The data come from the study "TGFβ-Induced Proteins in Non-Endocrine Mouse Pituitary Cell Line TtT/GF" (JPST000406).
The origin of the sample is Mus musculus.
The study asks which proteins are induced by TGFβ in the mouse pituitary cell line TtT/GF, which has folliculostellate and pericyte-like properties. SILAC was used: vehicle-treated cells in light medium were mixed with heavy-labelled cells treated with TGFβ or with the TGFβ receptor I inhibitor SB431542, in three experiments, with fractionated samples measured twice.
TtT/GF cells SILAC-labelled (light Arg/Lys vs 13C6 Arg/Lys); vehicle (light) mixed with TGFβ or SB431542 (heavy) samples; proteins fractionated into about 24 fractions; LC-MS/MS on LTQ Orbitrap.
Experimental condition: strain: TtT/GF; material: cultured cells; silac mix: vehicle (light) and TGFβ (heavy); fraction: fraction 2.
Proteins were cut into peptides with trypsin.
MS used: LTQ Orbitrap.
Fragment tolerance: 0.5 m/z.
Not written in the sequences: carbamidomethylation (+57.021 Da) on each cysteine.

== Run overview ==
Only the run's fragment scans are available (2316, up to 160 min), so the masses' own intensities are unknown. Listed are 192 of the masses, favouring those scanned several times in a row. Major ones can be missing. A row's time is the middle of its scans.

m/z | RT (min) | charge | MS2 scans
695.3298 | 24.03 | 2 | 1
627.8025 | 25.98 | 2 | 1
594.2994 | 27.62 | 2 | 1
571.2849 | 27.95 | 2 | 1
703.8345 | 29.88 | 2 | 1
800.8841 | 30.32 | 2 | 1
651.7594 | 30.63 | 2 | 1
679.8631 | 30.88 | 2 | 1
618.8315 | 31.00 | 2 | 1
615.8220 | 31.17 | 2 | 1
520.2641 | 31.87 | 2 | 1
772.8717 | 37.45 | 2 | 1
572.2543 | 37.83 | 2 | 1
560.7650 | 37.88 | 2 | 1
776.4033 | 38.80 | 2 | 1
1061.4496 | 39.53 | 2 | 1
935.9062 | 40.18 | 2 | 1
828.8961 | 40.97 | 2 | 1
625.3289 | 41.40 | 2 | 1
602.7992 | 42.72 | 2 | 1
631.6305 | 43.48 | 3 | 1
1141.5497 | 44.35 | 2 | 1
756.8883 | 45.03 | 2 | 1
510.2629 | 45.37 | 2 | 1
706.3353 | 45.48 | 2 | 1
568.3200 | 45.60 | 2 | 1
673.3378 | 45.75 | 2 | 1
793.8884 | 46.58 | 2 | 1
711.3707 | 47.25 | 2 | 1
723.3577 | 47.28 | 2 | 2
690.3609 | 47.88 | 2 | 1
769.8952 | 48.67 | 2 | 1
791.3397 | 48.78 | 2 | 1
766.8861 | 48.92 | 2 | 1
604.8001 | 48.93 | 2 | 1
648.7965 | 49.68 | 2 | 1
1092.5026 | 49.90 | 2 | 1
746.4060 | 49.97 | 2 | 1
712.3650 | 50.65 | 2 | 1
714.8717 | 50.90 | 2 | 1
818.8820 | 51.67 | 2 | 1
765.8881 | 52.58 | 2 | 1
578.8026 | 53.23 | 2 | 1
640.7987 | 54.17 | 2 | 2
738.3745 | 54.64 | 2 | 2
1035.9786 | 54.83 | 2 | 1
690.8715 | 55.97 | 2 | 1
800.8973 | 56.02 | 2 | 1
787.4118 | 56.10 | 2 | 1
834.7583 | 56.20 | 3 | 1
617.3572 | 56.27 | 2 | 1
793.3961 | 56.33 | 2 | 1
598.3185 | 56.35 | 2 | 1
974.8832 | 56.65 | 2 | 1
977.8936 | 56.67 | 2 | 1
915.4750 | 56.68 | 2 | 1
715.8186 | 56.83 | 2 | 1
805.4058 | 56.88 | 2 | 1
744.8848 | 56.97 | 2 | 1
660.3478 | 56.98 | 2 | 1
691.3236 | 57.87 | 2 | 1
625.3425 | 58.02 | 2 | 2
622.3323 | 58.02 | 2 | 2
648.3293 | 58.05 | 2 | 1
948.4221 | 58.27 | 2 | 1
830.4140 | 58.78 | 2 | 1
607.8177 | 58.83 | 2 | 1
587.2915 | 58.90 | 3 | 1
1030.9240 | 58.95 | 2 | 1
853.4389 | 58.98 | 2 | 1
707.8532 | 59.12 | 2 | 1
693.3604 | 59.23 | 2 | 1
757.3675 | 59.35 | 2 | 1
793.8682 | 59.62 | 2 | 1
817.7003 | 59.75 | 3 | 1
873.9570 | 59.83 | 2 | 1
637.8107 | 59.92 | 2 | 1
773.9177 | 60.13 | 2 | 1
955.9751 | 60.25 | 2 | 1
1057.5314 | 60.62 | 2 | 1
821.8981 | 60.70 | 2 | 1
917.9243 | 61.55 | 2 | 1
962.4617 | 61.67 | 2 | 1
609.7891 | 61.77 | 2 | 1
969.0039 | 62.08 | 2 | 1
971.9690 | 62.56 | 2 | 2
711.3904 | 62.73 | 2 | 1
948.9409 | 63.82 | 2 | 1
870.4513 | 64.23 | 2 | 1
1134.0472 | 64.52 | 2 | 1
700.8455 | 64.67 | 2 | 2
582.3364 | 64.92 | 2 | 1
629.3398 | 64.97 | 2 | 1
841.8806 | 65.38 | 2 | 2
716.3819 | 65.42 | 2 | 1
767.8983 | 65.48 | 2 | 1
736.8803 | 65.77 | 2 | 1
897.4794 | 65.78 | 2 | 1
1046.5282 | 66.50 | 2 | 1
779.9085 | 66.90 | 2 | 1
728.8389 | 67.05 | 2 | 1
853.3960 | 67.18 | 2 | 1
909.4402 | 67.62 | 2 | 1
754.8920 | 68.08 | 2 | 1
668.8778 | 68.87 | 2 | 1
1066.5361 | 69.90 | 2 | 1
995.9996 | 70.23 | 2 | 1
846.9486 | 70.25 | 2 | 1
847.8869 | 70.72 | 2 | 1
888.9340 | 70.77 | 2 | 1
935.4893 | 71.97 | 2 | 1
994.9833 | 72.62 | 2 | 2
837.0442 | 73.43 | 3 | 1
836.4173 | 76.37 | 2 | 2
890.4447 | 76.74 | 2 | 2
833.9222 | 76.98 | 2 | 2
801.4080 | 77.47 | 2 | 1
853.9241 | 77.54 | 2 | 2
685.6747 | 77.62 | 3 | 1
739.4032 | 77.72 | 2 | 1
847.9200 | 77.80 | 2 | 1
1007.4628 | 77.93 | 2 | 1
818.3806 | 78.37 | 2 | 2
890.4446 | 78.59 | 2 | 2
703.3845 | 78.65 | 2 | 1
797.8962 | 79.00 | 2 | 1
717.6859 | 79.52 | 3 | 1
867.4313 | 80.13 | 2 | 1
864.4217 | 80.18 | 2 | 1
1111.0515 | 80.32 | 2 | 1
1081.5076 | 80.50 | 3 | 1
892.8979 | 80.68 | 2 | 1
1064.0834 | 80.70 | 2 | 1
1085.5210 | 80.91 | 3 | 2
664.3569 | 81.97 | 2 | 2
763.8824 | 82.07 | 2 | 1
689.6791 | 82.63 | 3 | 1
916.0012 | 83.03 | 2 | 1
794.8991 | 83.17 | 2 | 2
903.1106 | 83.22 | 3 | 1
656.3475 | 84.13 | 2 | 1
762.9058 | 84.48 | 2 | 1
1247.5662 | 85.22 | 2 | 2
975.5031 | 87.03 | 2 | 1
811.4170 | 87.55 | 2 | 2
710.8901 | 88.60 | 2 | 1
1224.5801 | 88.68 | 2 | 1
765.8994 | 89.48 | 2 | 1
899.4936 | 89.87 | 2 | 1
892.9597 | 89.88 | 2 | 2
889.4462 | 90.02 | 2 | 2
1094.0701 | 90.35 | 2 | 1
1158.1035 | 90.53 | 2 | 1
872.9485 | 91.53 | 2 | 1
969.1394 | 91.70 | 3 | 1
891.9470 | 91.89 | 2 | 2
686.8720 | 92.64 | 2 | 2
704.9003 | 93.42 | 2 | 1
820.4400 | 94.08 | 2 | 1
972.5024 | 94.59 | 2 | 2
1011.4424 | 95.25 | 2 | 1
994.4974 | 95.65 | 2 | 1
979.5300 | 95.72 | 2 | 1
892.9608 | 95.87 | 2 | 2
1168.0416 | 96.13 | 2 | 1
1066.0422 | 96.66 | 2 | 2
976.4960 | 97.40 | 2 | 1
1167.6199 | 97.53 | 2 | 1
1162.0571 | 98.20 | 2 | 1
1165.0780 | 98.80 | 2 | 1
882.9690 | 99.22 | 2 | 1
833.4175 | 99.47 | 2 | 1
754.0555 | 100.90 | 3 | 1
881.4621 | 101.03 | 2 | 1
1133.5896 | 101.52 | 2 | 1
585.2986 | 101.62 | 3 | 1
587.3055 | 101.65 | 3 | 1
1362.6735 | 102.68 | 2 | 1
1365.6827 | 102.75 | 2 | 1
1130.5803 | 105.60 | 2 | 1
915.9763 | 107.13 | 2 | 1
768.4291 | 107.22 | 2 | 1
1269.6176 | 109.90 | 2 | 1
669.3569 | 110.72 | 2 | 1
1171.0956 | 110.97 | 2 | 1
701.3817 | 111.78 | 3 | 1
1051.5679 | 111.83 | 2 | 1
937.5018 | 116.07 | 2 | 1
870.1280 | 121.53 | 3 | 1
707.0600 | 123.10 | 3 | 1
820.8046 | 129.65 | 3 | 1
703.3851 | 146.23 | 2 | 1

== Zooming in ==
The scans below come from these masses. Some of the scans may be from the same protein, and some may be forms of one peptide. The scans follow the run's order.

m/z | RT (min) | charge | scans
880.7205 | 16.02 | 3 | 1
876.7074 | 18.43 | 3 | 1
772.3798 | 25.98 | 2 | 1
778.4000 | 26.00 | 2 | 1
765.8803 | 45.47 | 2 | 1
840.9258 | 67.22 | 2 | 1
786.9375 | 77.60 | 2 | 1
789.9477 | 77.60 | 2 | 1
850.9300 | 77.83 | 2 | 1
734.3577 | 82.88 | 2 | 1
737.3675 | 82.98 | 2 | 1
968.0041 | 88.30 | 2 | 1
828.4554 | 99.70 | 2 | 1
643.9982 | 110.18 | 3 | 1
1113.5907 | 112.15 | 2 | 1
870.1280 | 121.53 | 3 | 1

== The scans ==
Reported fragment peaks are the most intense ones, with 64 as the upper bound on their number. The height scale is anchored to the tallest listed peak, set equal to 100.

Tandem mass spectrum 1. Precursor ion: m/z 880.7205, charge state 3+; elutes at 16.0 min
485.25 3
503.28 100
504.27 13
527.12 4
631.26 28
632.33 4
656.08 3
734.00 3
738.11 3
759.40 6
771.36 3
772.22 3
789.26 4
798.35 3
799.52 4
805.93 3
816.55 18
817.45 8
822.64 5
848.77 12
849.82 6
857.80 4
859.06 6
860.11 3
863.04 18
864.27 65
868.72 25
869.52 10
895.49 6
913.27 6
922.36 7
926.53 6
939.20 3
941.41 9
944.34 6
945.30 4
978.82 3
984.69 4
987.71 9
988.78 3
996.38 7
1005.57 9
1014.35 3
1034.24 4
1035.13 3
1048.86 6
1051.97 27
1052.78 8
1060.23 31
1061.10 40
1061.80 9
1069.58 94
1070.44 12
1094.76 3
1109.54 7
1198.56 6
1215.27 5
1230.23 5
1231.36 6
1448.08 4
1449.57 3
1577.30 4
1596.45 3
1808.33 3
Putative peptide: EDGNEEDK[Label:13C(6)]ENQGDETQGQQPPQR[Label:13C(6)], probability 0.99
Source protein: Y-box-binding protein 1 (Ybx1, P62960)
Marked peaks:
- y(4)-18, 485.25
- y(4), 503.28
- y(4) isotope, 504.27
- y(5), 631.26
- y(5) isotope, 632.33
- b(13)^2, 734.00
- y(13)^2, 738.11
- y(6), 759.40
- b(7)-18, 771.36
- b(7)-17, 772.22
- b(7), 789.26
- y(7), 816.55
- y(7) isotope, 817.45
- b(15)^2, 848.77
- b(17)^2, 941.41
- y(8), 944.34
- y(8) isotope, 945.30
- b(18)^2, 1005.57
- b(19)-18^2, 1060.23
- b(19)^2, 1069.58
- y(21)^2, 1198.56

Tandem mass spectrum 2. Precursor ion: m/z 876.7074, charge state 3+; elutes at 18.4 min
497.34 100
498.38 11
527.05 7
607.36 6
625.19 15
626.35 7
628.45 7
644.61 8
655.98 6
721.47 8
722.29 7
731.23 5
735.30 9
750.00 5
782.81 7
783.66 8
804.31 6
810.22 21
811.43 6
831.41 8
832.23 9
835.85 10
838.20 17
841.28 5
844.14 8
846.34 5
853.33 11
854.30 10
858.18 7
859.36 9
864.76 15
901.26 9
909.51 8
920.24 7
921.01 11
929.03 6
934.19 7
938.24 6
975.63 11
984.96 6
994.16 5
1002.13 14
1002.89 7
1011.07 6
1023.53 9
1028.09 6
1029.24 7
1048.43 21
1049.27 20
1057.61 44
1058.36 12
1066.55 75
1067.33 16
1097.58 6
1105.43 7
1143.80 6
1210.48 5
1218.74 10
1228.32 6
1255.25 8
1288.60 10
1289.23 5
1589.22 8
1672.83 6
Putative peptide: EDGNEEDKENQGDETQGQQPPQR, probability 0.90
Source protein: Y-box-binding protein 1 (Ybx1, P62960)
Marked peaks:
- y(4), 497.34
- y(4) isotope, 498.38
- b(5)-18, 527.05
- y(5)-18, 607.36
- y(5), 625.19
- y(5) isotope, 626.35
- b(11)^2, 644.61
- y(6)-18 or y(13)^2, 735.30
- y(14)-18^2, 782.81
- y(7), 810.22
- b(16)-17^2 or b(16)-18^2, 901.26
- b(18)^2, 1002.13
- b(9)-17, 1029.24
- b(19)-18^2, 1057.61
- b(19)^2, 1066.55
- b(22)-18^2, 1218.74
- b(11), 1288.60

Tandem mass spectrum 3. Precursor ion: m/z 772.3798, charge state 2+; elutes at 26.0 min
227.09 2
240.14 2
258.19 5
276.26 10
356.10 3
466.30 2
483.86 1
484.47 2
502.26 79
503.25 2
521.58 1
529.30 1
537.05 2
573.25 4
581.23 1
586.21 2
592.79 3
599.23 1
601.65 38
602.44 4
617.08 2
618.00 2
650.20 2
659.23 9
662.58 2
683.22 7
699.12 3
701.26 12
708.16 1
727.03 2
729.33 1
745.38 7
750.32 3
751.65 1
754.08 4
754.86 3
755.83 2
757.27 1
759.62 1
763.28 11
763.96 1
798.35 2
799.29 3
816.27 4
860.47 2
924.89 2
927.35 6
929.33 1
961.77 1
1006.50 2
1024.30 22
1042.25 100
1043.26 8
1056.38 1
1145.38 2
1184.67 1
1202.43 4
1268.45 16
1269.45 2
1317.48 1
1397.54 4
Putative peptide: LLDGPSTDKDPEEK, probability 0.99
Source protein: Transcription elongation factor A protein 1 (Tcea1, P10711)
Marked peaks:
- y(2)-18, 258.19
- y(2), 276.26
- y(4), 502.26
- y(4) isotope, 503.25
- y(10)^2, 573.25
- y(11)-18^2, 592.79
- y(11)^2, 601.65
- y(5), 617.08
- y(12)-18^2, 650.20
- y(12)^2, 659.23
- y(6), 745.38
- precursor-18^2, 763.28
- b(8), 799.29
- b(9), 927.35
- b(10)-18, 1024.30
- b(10), 1042.25
- b(10) isotope, 1043.26
- y(11), 1202.43
- b(12), 1268.45
- b(12) isotope, 1269.45
- b(13), 1397.54

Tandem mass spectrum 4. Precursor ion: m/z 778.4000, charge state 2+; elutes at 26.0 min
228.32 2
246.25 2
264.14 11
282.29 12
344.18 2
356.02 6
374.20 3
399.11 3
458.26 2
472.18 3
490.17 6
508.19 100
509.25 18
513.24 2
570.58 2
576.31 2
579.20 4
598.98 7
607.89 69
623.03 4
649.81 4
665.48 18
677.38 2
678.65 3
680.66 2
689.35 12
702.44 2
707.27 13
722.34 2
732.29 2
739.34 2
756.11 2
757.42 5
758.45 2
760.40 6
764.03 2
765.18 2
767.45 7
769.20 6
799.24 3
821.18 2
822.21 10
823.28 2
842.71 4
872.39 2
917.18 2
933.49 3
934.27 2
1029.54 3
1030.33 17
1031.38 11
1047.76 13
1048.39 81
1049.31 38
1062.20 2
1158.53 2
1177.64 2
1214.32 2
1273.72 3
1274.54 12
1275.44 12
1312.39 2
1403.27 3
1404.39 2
Relative to scan 3, this peptide measures about 12.04 Da heavier. The peaks in common include scan 3's b(8). Moved by the same mass, divided by the ion's charge: that scan's y(6) to 757.42, y(10)^2 to 579.20, y(11)^2 to 607.89, y(12)^2 to 665.48.
Putative peptide: LLDGPSTDK[Label:13C(6)]DPEEK[Label:13C(6)], probability 0.99
Source protein: Transcription elongation factor A protein 1 (Tcea1, P10711)
Marked peaks:
- y(2)-18, 264.14
- y(2), 282.29
- b(4), 399.11
- y(4)-18, 490.17
- y(4), 508.19
- y(4) isotope, 509.25
- y(10)^2, 579.20
- y(11)^2, 607.89
- y(12)^2, 665.48
- y(6), 757.42
- y(6) isotope, 758.45
- b(8), 799.24
- y(7), 872.39
- b(9), 933.49
- b(10)-18, 1030.33
- b(10)-18 isotope, 1031.38
- b(10), 1048.39
- b(10) isotope, 1049.31
- b(12), 1274.54

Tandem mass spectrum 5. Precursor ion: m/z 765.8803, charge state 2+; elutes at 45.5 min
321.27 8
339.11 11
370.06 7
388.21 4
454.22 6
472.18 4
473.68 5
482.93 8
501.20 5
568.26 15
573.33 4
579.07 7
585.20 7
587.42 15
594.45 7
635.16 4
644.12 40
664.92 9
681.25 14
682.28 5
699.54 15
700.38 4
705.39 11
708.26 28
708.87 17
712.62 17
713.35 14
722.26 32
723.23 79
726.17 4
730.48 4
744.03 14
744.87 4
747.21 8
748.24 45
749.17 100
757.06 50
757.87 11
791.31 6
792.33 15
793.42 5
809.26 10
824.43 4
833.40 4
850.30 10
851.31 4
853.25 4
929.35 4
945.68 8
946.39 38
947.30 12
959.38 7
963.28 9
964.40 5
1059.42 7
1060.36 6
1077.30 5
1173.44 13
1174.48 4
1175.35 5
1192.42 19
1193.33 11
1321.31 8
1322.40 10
Putative peptide: DEINLHQLNDEGK[Label:13C(6)], probability 0.99
Source protein: Protein prune homolog 2 (Prune2, Q52KR3)
Marked peaks:
- y(3), 339.11
- b(4), 472.18
- y(5) or b(5)-17, 568.26
- b(5), 585.20
- y(10)^2, 587.42
- y(11)^2, 644.12
- y(6), 681.25
- y(6) isotope, 682.28
- y(12)^2, 708.26
- b(6), 722.26
- precursor-18^2, 757.06
- y(7)-18, 791.31
- y(7)-17, 792.33
- y(7)-17 isotope, 793.42
- y(7), 809.26
- b(7)-17, 833.40
- b(7), 850.30
- b(7) isotope, 851.31
- y(8)-17, 929.35
- y(8), 946.39
- y(8) isotope, 947.30
- b(8), 963.28
- b(8) isotope, 964.40
- y(10), 1173.44
- b(10)-17, 1175.35
- b(10), 1192.42
- b(10) isotope, 1193.33

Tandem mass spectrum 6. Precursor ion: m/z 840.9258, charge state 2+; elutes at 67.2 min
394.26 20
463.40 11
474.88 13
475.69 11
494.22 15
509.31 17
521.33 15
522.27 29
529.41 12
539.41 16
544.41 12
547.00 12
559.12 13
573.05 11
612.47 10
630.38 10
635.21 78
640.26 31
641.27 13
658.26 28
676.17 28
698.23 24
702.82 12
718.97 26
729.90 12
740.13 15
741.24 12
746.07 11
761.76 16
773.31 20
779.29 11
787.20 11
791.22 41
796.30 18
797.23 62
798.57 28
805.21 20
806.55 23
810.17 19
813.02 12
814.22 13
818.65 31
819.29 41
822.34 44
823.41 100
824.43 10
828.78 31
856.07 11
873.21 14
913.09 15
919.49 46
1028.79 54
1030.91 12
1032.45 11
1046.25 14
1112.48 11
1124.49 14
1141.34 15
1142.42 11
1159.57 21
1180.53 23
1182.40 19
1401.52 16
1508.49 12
Putative peptide: GDVNDNFQGVLQNVR[Label:13C(6)], probability 0.99
Source protein: Thrombospondin-1 (Thbs1, P35441)
Marked peaks:
- y(3), 394.26
- y(4), 522.27
- y(5), 635.21
- y(7), 791.22
- b(8)-17, 873.21
- y(8), 919.49
- b(10), 1046.25
- b(11)-18, 1141.34
- b(11), 1159.57
- y(10), 1180.53
- b(13), 1401.52

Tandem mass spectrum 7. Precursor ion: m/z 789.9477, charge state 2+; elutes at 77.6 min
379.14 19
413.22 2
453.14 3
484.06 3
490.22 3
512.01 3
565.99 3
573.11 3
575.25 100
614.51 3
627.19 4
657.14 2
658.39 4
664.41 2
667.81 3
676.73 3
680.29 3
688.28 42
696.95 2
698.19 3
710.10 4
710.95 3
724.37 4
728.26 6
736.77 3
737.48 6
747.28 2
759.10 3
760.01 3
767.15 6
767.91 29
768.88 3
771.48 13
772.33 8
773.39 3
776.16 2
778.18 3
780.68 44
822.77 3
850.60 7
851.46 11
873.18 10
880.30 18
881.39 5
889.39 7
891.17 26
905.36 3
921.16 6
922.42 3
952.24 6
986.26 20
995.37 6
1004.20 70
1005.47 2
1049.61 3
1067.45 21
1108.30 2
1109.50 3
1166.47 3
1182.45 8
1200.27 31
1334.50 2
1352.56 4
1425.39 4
Putative peptide: LLDAVDTYIPVPTR[Label:13C(6)], probability 0.99
Source protein: Elongation factor Tu, mitochondrial (Tufm, Q8BFR5)
Marked peaks:
- y(3), 379.14
- b(4), 413.22
- a(5), 484.06
- y(5), 575.25
- b(6), 627.19
- y(12)^2, 676.73
- y(6), 688.28
- b(7)-18, 710.10
- b(7)-18 isotope, 710.95
- b(7), 728.26
- precursor-18^2, 780.68
- y(7), 851.46
- b(8)-18, 873.18
- b(8), 891.17
- b(9)-18, 986.26
- b(9), 1004.20
- y(9), 1067.45
- y(10), 1166.47
- b(11)-18, 1182.45
- b(11), 1200.27
- y(12)-18, 1334.50
- y(12), 1352.56

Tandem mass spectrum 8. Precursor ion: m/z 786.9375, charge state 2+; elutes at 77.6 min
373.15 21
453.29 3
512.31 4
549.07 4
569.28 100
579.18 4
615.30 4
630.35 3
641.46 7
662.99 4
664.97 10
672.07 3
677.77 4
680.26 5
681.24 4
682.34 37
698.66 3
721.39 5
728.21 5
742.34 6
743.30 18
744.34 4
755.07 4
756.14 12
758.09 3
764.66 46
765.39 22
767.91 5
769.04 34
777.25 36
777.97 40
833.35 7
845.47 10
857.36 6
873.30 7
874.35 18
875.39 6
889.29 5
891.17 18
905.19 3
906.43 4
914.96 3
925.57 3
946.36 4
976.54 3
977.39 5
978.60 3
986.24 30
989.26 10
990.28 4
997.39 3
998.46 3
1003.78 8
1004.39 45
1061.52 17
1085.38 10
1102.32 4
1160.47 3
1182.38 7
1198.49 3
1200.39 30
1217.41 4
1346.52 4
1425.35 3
Compared with scan 7, this peptide measures about 6.02 Da lighter. Shared peaks include scan 7's b(7), b(9) and b(11). Moved by the same mass: scan 7's y(3) to 373.15, y(5) to 569.28, y(6) to 682.34, y(7) to 845.47, y(9) to 1061.52.
Putative peptide: LLDAVDTYIPVPTR, probability 0.99
Source protein: Elongation factor Tu, mitochondrial (Tufm, Q8BFR5)
Marked peaks:
- y(3), 373.15
- b(5), 512.31
- y(5), 569.28
- y(12)-18^2, 664.97
- y(6), 682.34
- b(7), 728.21
- precursor-18^2, 777.97
- y(7), 845.47
- b(8)-18, 873.30
- b(8)-17, 874.35
- b(8)-17 isotope, 875.39
- b(9), 1004.39
- y(9), 1061.52
- y(10), 1160.47
- b(11), 1200.39

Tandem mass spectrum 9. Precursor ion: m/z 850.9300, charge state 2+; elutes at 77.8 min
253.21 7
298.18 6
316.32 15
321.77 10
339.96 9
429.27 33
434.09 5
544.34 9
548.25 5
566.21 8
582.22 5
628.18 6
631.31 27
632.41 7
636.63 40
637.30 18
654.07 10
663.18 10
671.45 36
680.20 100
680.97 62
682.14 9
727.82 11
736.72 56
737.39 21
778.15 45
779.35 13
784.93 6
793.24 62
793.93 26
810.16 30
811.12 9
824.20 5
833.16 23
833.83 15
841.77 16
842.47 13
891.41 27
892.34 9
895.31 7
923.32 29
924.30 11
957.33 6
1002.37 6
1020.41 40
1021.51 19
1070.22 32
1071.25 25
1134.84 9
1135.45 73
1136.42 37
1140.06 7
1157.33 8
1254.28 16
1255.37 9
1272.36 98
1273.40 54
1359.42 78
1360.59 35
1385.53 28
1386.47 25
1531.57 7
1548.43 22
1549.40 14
Putative peptide: DLISHDELFSDIYK[Label:13C(6)], probability 0.99
Source protein: Translationally-controlled tumor protein (Tpt1, P63028)
Marked peaks:
- y(2)-18, 298.18
- y(2), 316.32
- y(3) or b(4), 429.27
- y(4), 544.34
- b(5)-18, 548.25
- b(5), 566.21
- y(5), 631.31
- y(5) isotope, 632.41
- y(10)^2 or b(11)^2, 636.63
- b(6)-18, 663.18
- y(11)^2, 680.20
- y(12)-18^2, 727.82
- y(12)^2, 736.72
- y(6), 778.15
- y(13)^2, 793.24
- b(7), 810.16
- b(7) isotope, 811.12
- precursor-18^2, 841.77
- y(7), 891.41
- y(7) isotope, 892.34
- a(8), 895.31
- b(8), 923.32
- b(8) isotope, 924.30
- y(8)-18, 1002.37
- y(8), 1020.41
- y(8) isotope, 1021.51
- b(9), 1070.22
- b(9) isotope, 1071.25
- y(9), 1135.45
- y(9) isotope, 1136.42
- b(10), 1157.33
- y(10) or b(11), 1272.36
- y(11), 1359.42
- y(11) isotope, 1360.59
- b(12), 1385.53
- b(12) isotope, 1386.47
- b(13)-17, 1531.57
- b(13), 1548.43
- b(13) isotope, 1549.40

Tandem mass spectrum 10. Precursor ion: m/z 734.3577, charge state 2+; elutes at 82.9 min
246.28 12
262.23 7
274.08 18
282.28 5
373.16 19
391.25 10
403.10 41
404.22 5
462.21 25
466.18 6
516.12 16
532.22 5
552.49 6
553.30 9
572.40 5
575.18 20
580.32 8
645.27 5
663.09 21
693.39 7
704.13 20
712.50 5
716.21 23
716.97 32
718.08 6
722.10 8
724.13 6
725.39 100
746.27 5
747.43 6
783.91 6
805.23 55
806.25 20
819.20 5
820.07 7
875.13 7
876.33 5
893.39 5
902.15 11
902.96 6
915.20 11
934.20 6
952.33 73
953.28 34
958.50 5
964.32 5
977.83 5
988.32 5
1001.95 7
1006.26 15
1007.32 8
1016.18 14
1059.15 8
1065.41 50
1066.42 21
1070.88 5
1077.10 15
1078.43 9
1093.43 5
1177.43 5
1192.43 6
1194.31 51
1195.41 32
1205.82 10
Putative peptide: CLELFTELAEDK, probability 0.99
Source protein: Heat shock protein HSP 90-alpha (Hsp90aa1, P07901)
Marked peaks:
- y(2), 262.23
- b(2), 274.08
- y(3)-18, 373.16
- y(3), 391.25
- b(3), 403.10
- b(3) isotope, 404.22
- y(4), 462.21
- b(4), 516.12
- y(5), 575.18
- b(5)-18, 645.27
- b(5), 663.09
- y(6), 704.13
- precursor-18^2, 725.39
- b(6)-18, 746.27
- y(7), 805.23
- y(7) isotope, 806.25
- b(7)-18, 875.13
- b(7)-18 isotope, 876.33
- b(7), 893.39
- y(8)-18, 934.20
- y(8), 952.33
- y(8) isotope, 953.28
- b(8)-18, 988.32
- b(8), 1006.26
- b(8) isotope, 1007.32
- y(9), 1065.41
- y(9) isotope, 1066.42
- y(10)-17, 1177.43
- y(10), 1194.31
- y(10) isotope, 1195.41

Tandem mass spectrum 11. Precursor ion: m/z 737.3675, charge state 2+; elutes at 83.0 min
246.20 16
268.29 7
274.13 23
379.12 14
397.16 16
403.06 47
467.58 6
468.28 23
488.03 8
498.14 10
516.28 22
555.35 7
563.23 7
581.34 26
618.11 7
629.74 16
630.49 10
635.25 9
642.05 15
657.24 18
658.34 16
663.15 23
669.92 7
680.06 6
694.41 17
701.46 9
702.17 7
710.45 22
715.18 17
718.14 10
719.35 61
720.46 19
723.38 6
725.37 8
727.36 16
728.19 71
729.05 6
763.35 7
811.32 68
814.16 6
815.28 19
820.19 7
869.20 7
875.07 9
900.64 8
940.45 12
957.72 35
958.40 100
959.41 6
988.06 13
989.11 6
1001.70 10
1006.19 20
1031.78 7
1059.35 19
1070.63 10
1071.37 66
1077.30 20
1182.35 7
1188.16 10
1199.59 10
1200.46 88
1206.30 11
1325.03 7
Against scan 10, the neutral mass is about 6.02 Da heavier. Recurring here: that scan's b(2), b(3), b(4) and b(5). Shifted by that mass: scan 10's y(2) to 268.29, y(3) to 397.16, y(4) to 468.28, y(5) to 581.34, y(6) to 710.45.
Putative peptide: CLELFTELAEDK[Label:13C(6)], probability 0.99
Source protein: Heat shock protein HSP 90-alpha (Hsp90aa1, P07901)
Marked peaks:
- a(2), 246.20
- y(2), 268.29
- b(2), 274.13
- y(3)-18, 379.12
- y(3), 397.16
- b(3), 403.06
- y(4), 468.28
- a(4), 488.03
- b(4)-18, 498.14
- b(4), 516.28
- y(5)-18, 563.23
- y(5), 581.34
- a(5), 635.25
- y(11)^2, 657.24
- b(5), 663.15
- y(6), 710.45
- precursor-18^2, 728.19
- y(7), 811.32
- y(8)-18, 940.45
- y(8), 958.40
- y(8) isotope, 959.41
- b(9)-18, 1059.35
- y(9), 1071.37
- b(9), 1077.30
- y(10)-18, 1182.35
- y(10), 1200.46
- b(10), 1206.30

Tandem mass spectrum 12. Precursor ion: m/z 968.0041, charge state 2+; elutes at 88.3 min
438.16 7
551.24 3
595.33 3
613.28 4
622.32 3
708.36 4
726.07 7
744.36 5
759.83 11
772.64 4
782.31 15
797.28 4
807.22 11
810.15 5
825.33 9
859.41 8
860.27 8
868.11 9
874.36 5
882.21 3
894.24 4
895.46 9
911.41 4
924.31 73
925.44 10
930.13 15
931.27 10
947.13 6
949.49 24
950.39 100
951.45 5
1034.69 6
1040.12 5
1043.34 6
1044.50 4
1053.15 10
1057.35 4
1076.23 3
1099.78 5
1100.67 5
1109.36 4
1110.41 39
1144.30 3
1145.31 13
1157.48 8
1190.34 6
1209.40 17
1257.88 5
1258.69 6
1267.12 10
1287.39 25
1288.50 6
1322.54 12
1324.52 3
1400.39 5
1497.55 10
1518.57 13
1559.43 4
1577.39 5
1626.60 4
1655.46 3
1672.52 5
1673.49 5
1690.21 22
Putative peptide: GEETPVIVGSALCALEQR[Label:13C(6)], probability 0.99
Source protein: Elongation factor Tu, mitochondrial (Tufm, Q8BFR5)
Marked peaks:
- y(3), 438.16
- y(4), 551.24
- b(6), 613.28
- y(5), 622.32
- b(7)-18, 708.36
- b(7), 726.07
- y(14)^2, 759.83
- y(6), 782.31
- a(8), 797.28
- b(8)-18, 807.22
- b(8), 825.33
- b(9), 882.21
- y(7), 895.46
- y(9), 1053.15
- y(10), 1110.41
- y(11), 1209.40
- y(12), 1322.54
- b(15), 1497.55
- y(14), 1518.57
- b(16), 1626.60

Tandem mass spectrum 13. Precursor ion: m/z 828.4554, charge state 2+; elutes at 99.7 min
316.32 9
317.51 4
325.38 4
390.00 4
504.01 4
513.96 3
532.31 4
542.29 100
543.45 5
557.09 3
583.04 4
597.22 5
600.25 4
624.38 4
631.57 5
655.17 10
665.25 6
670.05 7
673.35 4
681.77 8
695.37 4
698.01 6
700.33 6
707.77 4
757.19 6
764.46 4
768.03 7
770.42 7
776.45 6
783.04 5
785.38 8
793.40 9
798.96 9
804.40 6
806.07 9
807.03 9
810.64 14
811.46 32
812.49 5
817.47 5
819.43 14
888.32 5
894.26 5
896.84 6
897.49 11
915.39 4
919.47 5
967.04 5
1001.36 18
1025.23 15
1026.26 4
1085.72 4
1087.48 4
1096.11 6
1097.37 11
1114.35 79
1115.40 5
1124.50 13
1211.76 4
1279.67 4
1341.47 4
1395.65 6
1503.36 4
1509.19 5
Putative peptide: LFGDVVQELLPEYK[Label:13C(6)], probability 0.99
Source protein: DNA replication licensing factor MCM7 (Mcm7, Q61881)
Marked peaks:
- y(2), 316.32
- b(5), 532.31
- y(4), 542.29
- y(4) isotope, 543.45
- y(5), 655.17
- precursor-18^2, 819.43
- b(8), 888.32
- y(7), 897.49
- b(9), 1001.36
- y(8), 1025.23
- y(8) isotope, 1026.26
- b(10)-17, 1097.37
- b(10), 1114.35
- b(10) isotope, 1115.40
- y(9), 1124.50
- y(12), 1395.65

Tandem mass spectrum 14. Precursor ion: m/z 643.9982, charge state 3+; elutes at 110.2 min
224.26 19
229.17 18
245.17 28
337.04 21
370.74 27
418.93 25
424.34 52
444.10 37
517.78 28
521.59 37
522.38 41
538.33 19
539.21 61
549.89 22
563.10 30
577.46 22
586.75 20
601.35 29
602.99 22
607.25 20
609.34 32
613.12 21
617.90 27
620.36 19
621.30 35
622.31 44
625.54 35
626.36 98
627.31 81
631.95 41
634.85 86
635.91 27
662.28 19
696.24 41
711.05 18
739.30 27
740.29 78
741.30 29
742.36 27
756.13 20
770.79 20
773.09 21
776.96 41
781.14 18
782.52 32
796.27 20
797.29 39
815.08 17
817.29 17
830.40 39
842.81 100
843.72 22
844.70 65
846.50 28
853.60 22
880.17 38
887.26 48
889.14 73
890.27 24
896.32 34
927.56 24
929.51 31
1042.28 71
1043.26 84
Putative peptide: QAAPCVLFFDELDSIAK[Label:13C(6)], probability 0.99
Source protein: Transitional endoplasmic reticulum ATPase (Vcp, Q01853)
Marked peaks:
- y(2), 224.26
- y(3), 337.04
- y(4), 424.34
- b(8)^2, 444.10
- b(9)^2, 517.78
- y(9)^2, 522.38
- y(5), 539.21
- b(12)^2, 696.24
- b(7), 740.29
- b(7) isotope, 741.30
- b(14)^2, 797.29
- y(14)^2, 830.40
- b(8), 887.26
- b(16)^2, 889.14
- y(8), 896.32
- y(9), 1043.26

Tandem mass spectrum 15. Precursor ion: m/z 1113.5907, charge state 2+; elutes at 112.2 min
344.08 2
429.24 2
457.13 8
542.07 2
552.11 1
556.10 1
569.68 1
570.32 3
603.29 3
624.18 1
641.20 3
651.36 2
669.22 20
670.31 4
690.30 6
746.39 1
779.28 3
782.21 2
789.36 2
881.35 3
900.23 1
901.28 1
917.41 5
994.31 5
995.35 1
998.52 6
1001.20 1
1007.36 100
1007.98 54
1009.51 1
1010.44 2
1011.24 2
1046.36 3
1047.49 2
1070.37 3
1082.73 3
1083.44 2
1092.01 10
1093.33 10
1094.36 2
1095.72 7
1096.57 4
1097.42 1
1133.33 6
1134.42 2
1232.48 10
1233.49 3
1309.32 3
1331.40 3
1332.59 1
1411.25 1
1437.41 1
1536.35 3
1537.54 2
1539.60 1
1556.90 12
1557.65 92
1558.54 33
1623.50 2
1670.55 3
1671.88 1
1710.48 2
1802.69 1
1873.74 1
Putative peptide: LVPDMIPEVVSEQVSSYLSK[Label:13C(6)], probability 0.99
Source protein: Cytosolic non-specific dipeptidase (Cndp2, Q9D1A2)
Marked peaks:
- y(5), 603.29
- a(6), 641.20
- b(6), 669.22
- b(6) isotope, 670.31
- y(6), 690.30
- y(14)^2, 779.28
- y(8), 917.41
- b(9), 994.31
- b(9) isotope, 995.35
- y(18)-18^2, 998.52
- y(18)^2, 1007.36
- y(9), 1046.36
- y(9) isotope, 1047.49
- b(10), 1093.33
- b(10) isotope, 1094.36
- y(10), 1133.33
- y(10) isotope, 1134.42
- y(11), 1232.48
- y(11) isotope, 1233.49
- b(12), 1309.32
- y(12), 1331.40
- y(12) isotope, 1332.59
- y(14), 1557.65
- y(14) isotope, 1558.54
- b(15), 1623.50
- y(15), 1670.55
- b(17), 1873.74

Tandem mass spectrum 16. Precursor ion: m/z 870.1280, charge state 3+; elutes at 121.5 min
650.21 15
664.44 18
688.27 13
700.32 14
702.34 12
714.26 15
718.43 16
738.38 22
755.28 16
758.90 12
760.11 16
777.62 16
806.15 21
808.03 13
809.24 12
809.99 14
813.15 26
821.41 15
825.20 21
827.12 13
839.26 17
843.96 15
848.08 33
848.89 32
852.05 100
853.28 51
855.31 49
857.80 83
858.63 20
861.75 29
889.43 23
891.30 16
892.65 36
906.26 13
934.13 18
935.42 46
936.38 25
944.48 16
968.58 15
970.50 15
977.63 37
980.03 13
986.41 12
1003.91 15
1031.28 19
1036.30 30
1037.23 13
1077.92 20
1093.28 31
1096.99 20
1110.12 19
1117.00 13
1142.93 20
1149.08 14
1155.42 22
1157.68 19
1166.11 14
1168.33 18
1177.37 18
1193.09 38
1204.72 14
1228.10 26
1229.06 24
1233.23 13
Putative peptide: not identified

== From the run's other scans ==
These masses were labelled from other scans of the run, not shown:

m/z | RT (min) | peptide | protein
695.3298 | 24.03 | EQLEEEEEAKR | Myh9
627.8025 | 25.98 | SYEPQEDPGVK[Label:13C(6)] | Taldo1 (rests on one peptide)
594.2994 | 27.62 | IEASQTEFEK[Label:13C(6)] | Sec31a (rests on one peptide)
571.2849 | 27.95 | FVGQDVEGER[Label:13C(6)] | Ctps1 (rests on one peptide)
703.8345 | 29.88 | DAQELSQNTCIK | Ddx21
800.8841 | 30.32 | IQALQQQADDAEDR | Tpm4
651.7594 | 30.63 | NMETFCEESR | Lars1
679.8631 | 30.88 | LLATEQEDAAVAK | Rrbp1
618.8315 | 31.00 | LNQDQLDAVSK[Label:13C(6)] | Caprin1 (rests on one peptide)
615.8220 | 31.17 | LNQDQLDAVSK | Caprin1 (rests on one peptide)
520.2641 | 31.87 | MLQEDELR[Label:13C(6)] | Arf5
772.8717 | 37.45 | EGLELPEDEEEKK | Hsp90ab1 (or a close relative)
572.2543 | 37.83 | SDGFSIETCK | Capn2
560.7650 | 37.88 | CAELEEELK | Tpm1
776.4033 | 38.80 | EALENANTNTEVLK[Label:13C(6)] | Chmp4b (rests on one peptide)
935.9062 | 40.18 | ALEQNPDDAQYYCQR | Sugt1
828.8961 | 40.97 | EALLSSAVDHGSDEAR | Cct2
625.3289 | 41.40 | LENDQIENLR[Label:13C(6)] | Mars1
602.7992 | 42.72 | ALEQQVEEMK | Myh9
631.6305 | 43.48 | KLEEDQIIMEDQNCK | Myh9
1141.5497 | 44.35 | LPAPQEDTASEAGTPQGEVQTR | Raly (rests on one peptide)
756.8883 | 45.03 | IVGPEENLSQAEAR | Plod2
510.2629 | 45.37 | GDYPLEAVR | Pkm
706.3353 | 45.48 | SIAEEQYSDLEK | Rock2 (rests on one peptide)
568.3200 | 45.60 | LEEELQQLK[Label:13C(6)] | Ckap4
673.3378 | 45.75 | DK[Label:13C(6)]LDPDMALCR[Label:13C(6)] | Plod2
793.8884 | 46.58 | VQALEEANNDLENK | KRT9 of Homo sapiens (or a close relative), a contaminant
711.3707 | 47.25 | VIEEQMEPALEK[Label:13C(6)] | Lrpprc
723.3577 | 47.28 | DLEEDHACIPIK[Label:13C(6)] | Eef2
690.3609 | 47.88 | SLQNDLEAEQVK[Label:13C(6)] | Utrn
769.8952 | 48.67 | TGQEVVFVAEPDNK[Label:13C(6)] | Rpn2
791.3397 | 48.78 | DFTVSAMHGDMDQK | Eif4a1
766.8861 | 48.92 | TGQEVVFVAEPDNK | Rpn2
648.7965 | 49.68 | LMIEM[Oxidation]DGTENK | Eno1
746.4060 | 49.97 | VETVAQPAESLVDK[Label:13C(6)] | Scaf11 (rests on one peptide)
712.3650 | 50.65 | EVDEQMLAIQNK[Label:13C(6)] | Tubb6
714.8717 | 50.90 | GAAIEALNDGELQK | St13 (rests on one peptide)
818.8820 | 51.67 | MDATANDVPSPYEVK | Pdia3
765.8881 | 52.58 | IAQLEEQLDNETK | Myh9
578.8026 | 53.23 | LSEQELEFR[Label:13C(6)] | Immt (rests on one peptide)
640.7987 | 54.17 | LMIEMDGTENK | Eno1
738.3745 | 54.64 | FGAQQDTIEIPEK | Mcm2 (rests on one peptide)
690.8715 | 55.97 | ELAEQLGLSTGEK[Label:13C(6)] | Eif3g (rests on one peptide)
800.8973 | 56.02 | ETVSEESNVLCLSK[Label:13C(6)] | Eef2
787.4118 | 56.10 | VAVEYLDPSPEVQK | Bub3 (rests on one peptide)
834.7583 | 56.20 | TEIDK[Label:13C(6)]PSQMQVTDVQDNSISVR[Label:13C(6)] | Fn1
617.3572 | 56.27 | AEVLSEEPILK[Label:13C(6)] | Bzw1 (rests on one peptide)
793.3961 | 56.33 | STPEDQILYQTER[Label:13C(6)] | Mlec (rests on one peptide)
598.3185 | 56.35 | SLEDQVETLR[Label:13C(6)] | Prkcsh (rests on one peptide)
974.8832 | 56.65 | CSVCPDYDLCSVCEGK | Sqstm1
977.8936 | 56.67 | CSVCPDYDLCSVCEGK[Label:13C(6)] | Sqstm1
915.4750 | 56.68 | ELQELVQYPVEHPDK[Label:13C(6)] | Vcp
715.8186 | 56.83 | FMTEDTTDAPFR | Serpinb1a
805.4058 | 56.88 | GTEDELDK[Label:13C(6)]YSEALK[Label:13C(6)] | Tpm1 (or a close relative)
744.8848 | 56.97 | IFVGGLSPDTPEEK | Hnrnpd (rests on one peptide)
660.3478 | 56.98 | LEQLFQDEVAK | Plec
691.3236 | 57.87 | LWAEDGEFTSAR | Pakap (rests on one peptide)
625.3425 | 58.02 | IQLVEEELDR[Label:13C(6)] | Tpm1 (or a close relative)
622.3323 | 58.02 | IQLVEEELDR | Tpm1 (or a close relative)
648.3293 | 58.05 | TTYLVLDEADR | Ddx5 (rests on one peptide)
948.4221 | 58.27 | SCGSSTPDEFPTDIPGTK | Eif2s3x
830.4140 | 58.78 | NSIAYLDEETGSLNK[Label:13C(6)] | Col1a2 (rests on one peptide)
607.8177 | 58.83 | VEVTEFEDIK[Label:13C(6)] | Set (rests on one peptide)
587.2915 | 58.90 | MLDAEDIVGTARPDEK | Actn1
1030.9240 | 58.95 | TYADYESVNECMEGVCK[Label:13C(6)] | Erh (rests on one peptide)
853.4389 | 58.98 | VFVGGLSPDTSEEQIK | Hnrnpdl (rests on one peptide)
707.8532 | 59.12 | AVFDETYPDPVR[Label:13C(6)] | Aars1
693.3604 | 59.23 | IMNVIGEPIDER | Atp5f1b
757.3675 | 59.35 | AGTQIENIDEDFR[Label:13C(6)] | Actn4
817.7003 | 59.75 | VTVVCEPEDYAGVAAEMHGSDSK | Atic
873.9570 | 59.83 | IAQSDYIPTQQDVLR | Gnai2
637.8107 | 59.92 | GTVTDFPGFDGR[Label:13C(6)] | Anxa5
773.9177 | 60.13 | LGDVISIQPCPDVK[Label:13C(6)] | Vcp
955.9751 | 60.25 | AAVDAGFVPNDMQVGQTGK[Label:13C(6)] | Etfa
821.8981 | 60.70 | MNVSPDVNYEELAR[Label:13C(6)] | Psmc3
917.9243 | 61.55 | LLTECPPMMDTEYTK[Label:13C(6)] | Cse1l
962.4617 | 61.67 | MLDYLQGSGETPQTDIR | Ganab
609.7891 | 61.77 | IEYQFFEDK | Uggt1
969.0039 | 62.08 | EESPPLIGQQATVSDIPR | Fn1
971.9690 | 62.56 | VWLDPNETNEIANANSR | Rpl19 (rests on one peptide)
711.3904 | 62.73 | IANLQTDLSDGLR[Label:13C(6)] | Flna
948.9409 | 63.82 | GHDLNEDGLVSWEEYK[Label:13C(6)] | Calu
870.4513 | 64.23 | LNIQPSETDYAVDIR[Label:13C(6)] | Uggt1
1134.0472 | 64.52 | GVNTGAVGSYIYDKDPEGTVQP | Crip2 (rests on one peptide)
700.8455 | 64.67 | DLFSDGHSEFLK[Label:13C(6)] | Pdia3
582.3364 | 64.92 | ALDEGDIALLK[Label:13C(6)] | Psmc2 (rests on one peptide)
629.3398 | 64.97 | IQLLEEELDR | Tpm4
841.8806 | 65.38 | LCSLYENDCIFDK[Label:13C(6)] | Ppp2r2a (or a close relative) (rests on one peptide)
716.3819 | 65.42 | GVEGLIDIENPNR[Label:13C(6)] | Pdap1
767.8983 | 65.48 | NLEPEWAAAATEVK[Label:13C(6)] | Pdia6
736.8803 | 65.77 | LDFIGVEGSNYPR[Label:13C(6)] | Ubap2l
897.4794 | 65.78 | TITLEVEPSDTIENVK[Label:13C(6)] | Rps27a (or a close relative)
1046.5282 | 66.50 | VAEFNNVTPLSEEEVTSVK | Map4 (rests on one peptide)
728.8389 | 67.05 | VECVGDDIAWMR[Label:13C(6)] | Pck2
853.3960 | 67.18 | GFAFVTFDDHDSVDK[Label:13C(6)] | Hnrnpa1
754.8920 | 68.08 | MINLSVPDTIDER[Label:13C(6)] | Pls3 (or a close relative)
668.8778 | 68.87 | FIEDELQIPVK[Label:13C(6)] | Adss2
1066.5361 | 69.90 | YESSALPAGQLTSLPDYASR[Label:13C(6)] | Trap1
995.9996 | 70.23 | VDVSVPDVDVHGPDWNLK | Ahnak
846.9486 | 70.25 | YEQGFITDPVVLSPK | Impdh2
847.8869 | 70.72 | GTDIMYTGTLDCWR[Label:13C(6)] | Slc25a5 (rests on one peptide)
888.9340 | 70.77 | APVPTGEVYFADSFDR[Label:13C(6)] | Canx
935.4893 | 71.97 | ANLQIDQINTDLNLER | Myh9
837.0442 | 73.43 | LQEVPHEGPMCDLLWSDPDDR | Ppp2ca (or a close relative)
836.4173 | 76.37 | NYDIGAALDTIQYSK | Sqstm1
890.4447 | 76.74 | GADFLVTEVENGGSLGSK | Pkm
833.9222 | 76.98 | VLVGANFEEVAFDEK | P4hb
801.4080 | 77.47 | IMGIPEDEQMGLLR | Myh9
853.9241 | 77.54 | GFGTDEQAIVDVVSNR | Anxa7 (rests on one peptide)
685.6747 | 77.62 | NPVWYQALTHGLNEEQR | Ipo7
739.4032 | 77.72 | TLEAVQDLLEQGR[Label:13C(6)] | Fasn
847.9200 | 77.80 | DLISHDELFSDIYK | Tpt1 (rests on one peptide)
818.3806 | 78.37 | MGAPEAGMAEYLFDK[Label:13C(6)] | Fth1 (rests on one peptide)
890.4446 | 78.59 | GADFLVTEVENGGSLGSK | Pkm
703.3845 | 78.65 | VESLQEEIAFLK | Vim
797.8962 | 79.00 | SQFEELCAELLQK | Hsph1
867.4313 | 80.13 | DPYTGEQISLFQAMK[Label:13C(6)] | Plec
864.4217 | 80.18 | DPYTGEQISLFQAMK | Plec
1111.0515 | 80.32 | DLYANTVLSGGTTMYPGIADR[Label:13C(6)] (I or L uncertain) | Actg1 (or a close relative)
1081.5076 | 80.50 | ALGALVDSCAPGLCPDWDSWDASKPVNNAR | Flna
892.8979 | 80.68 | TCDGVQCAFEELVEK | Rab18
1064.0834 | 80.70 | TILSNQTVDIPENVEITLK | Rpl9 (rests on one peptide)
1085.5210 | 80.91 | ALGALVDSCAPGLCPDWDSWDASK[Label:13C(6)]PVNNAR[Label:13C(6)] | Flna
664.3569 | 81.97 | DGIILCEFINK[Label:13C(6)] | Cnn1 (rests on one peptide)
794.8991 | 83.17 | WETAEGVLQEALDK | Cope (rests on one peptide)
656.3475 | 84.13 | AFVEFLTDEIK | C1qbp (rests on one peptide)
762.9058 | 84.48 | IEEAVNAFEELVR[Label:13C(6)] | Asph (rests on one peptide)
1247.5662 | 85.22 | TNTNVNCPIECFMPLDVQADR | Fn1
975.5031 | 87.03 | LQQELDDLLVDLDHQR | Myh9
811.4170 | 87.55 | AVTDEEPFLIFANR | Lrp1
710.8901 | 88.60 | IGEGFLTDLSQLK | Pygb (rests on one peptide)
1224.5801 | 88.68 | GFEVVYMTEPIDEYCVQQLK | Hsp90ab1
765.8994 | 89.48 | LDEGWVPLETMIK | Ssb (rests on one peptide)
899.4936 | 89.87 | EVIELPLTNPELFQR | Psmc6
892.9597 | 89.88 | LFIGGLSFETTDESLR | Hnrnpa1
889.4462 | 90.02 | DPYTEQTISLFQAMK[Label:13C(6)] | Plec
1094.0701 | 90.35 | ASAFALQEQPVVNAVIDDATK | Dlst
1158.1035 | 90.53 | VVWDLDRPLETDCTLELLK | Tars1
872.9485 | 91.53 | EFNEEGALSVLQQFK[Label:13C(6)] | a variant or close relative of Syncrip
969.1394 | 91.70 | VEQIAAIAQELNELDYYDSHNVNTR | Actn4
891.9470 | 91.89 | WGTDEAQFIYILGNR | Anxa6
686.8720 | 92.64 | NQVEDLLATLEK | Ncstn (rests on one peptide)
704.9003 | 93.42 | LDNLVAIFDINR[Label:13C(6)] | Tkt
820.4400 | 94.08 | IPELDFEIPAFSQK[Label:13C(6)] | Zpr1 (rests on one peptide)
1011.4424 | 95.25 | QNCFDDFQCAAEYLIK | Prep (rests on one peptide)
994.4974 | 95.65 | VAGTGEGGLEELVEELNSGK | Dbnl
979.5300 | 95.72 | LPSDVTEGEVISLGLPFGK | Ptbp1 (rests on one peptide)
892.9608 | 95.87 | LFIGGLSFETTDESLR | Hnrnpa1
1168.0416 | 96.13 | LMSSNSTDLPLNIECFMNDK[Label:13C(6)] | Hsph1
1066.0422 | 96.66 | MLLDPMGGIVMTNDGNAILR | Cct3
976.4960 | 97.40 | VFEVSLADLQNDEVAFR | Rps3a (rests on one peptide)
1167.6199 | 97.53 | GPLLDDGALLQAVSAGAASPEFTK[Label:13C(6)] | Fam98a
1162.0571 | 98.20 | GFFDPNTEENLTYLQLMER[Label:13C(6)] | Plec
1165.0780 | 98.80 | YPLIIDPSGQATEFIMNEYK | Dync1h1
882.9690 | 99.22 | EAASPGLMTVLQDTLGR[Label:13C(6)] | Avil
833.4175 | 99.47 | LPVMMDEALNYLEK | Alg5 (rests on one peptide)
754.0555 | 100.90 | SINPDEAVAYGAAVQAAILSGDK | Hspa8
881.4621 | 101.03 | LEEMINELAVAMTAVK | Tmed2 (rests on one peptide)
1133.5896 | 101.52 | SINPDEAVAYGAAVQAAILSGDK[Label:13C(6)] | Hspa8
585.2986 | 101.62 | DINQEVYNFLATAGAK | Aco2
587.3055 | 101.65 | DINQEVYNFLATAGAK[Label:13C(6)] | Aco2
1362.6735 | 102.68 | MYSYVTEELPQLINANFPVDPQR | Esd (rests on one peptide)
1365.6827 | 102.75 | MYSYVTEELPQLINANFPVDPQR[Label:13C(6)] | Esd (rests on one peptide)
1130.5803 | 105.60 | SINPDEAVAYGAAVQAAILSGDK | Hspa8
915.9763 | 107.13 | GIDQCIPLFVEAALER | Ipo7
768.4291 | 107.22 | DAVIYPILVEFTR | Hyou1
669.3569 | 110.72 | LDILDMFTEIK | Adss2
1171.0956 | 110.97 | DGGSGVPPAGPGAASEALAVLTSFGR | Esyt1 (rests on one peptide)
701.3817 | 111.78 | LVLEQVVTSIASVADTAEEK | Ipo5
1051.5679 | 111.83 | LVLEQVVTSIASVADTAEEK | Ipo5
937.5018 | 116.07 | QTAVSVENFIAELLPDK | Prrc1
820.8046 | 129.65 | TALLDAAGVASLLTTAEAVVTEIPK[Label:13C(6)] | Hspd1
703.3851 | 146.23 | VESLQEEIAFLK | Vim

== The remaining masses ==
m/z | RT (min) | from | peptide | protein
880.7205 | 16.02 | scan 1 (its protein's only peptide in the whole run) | EDGNEEDK[Label:13C(6)]ENQGDETQGQQPPQR[Label:13C(6)] | Ybx1 (rests on one peptide)
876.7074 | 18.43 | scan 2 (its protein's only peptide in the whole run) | EDGNEEDKENQGDETQGQQPPQR | Ybx1 (rests on one peptide)
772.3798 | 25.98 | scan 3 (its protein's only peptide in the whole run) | LLDGPSTDKDPEEK | Tcea1 (rests on one peptide)
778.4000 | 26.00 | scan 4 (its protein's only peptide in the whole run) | LLDGPSTDK[Label:13C(6)]DPEEK[Label:13C(6)] | Tcea1 (rests on one peptide)
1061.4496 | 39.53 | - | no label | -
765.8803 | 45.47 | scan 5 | DEINLHQLNDEGK[Label:13C(6)] | Prune2
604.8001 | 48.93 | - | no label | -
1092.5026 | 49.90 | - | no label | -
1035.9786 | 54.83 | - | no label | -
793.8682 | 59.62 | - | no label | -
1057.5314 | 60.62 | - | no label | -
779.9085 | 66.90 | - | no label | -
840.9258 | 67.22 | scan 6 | GDVNDNFQGVLQNVR[Label:13C(6)] | Thbs1
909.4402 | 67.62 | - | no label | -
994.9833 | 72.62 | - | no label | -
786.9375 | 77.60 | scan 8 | LLDAVDTYIPVPTR | Tufm
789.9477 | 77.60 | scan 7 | LLDAVDTYIPVPTR[Label:13C(6)] | Tufm
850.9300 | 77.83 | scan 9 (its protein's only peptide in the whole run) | DLISHDELFSDIYK[Label:13C(6)] | Tpt1 (rests on one peptide)
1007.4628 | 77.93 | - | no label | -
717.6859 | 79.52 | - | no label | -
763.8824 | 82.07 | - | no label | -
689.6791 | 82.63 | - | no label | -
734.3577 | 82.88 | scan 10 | CLELFTELAEDK | Hsp90aa1
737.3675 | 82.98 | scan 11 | CLELFTELAEDK[Label:13C(6)] | Hsp90aa1
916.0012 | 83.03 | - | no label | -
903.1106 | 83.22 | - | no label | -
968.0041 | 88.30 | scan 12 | GEETPVIVGSALCALEQR[Label:13C(6)] | Tufm
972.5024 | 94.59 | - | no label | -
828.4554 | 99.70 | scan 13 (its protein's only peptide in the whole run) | LFGDVVQELLPEYK[Label:13C(6)] | Mcm7 (rests on one peptide)
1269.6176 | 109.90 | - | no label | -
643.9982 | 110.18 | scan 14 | QAAPCVLFFDELDSIAK[Label:13C(6)] | Vcp
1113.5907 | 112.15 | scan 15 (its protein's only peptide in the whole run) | LVPDMIPEVVSEQVSSYLSK[Label:13C(6)] | Cndp2 (rests on one peptide)
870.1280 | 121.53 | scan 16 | no label | -
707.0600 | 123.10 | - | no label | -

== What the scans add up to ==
- Scans 7, 8 and 12: 2 peptides of Elongation factor Tu, mitochondrial (Tufm, Q8BFR5). These scans cover residues 210-227 and 239-252 of its 452 residues.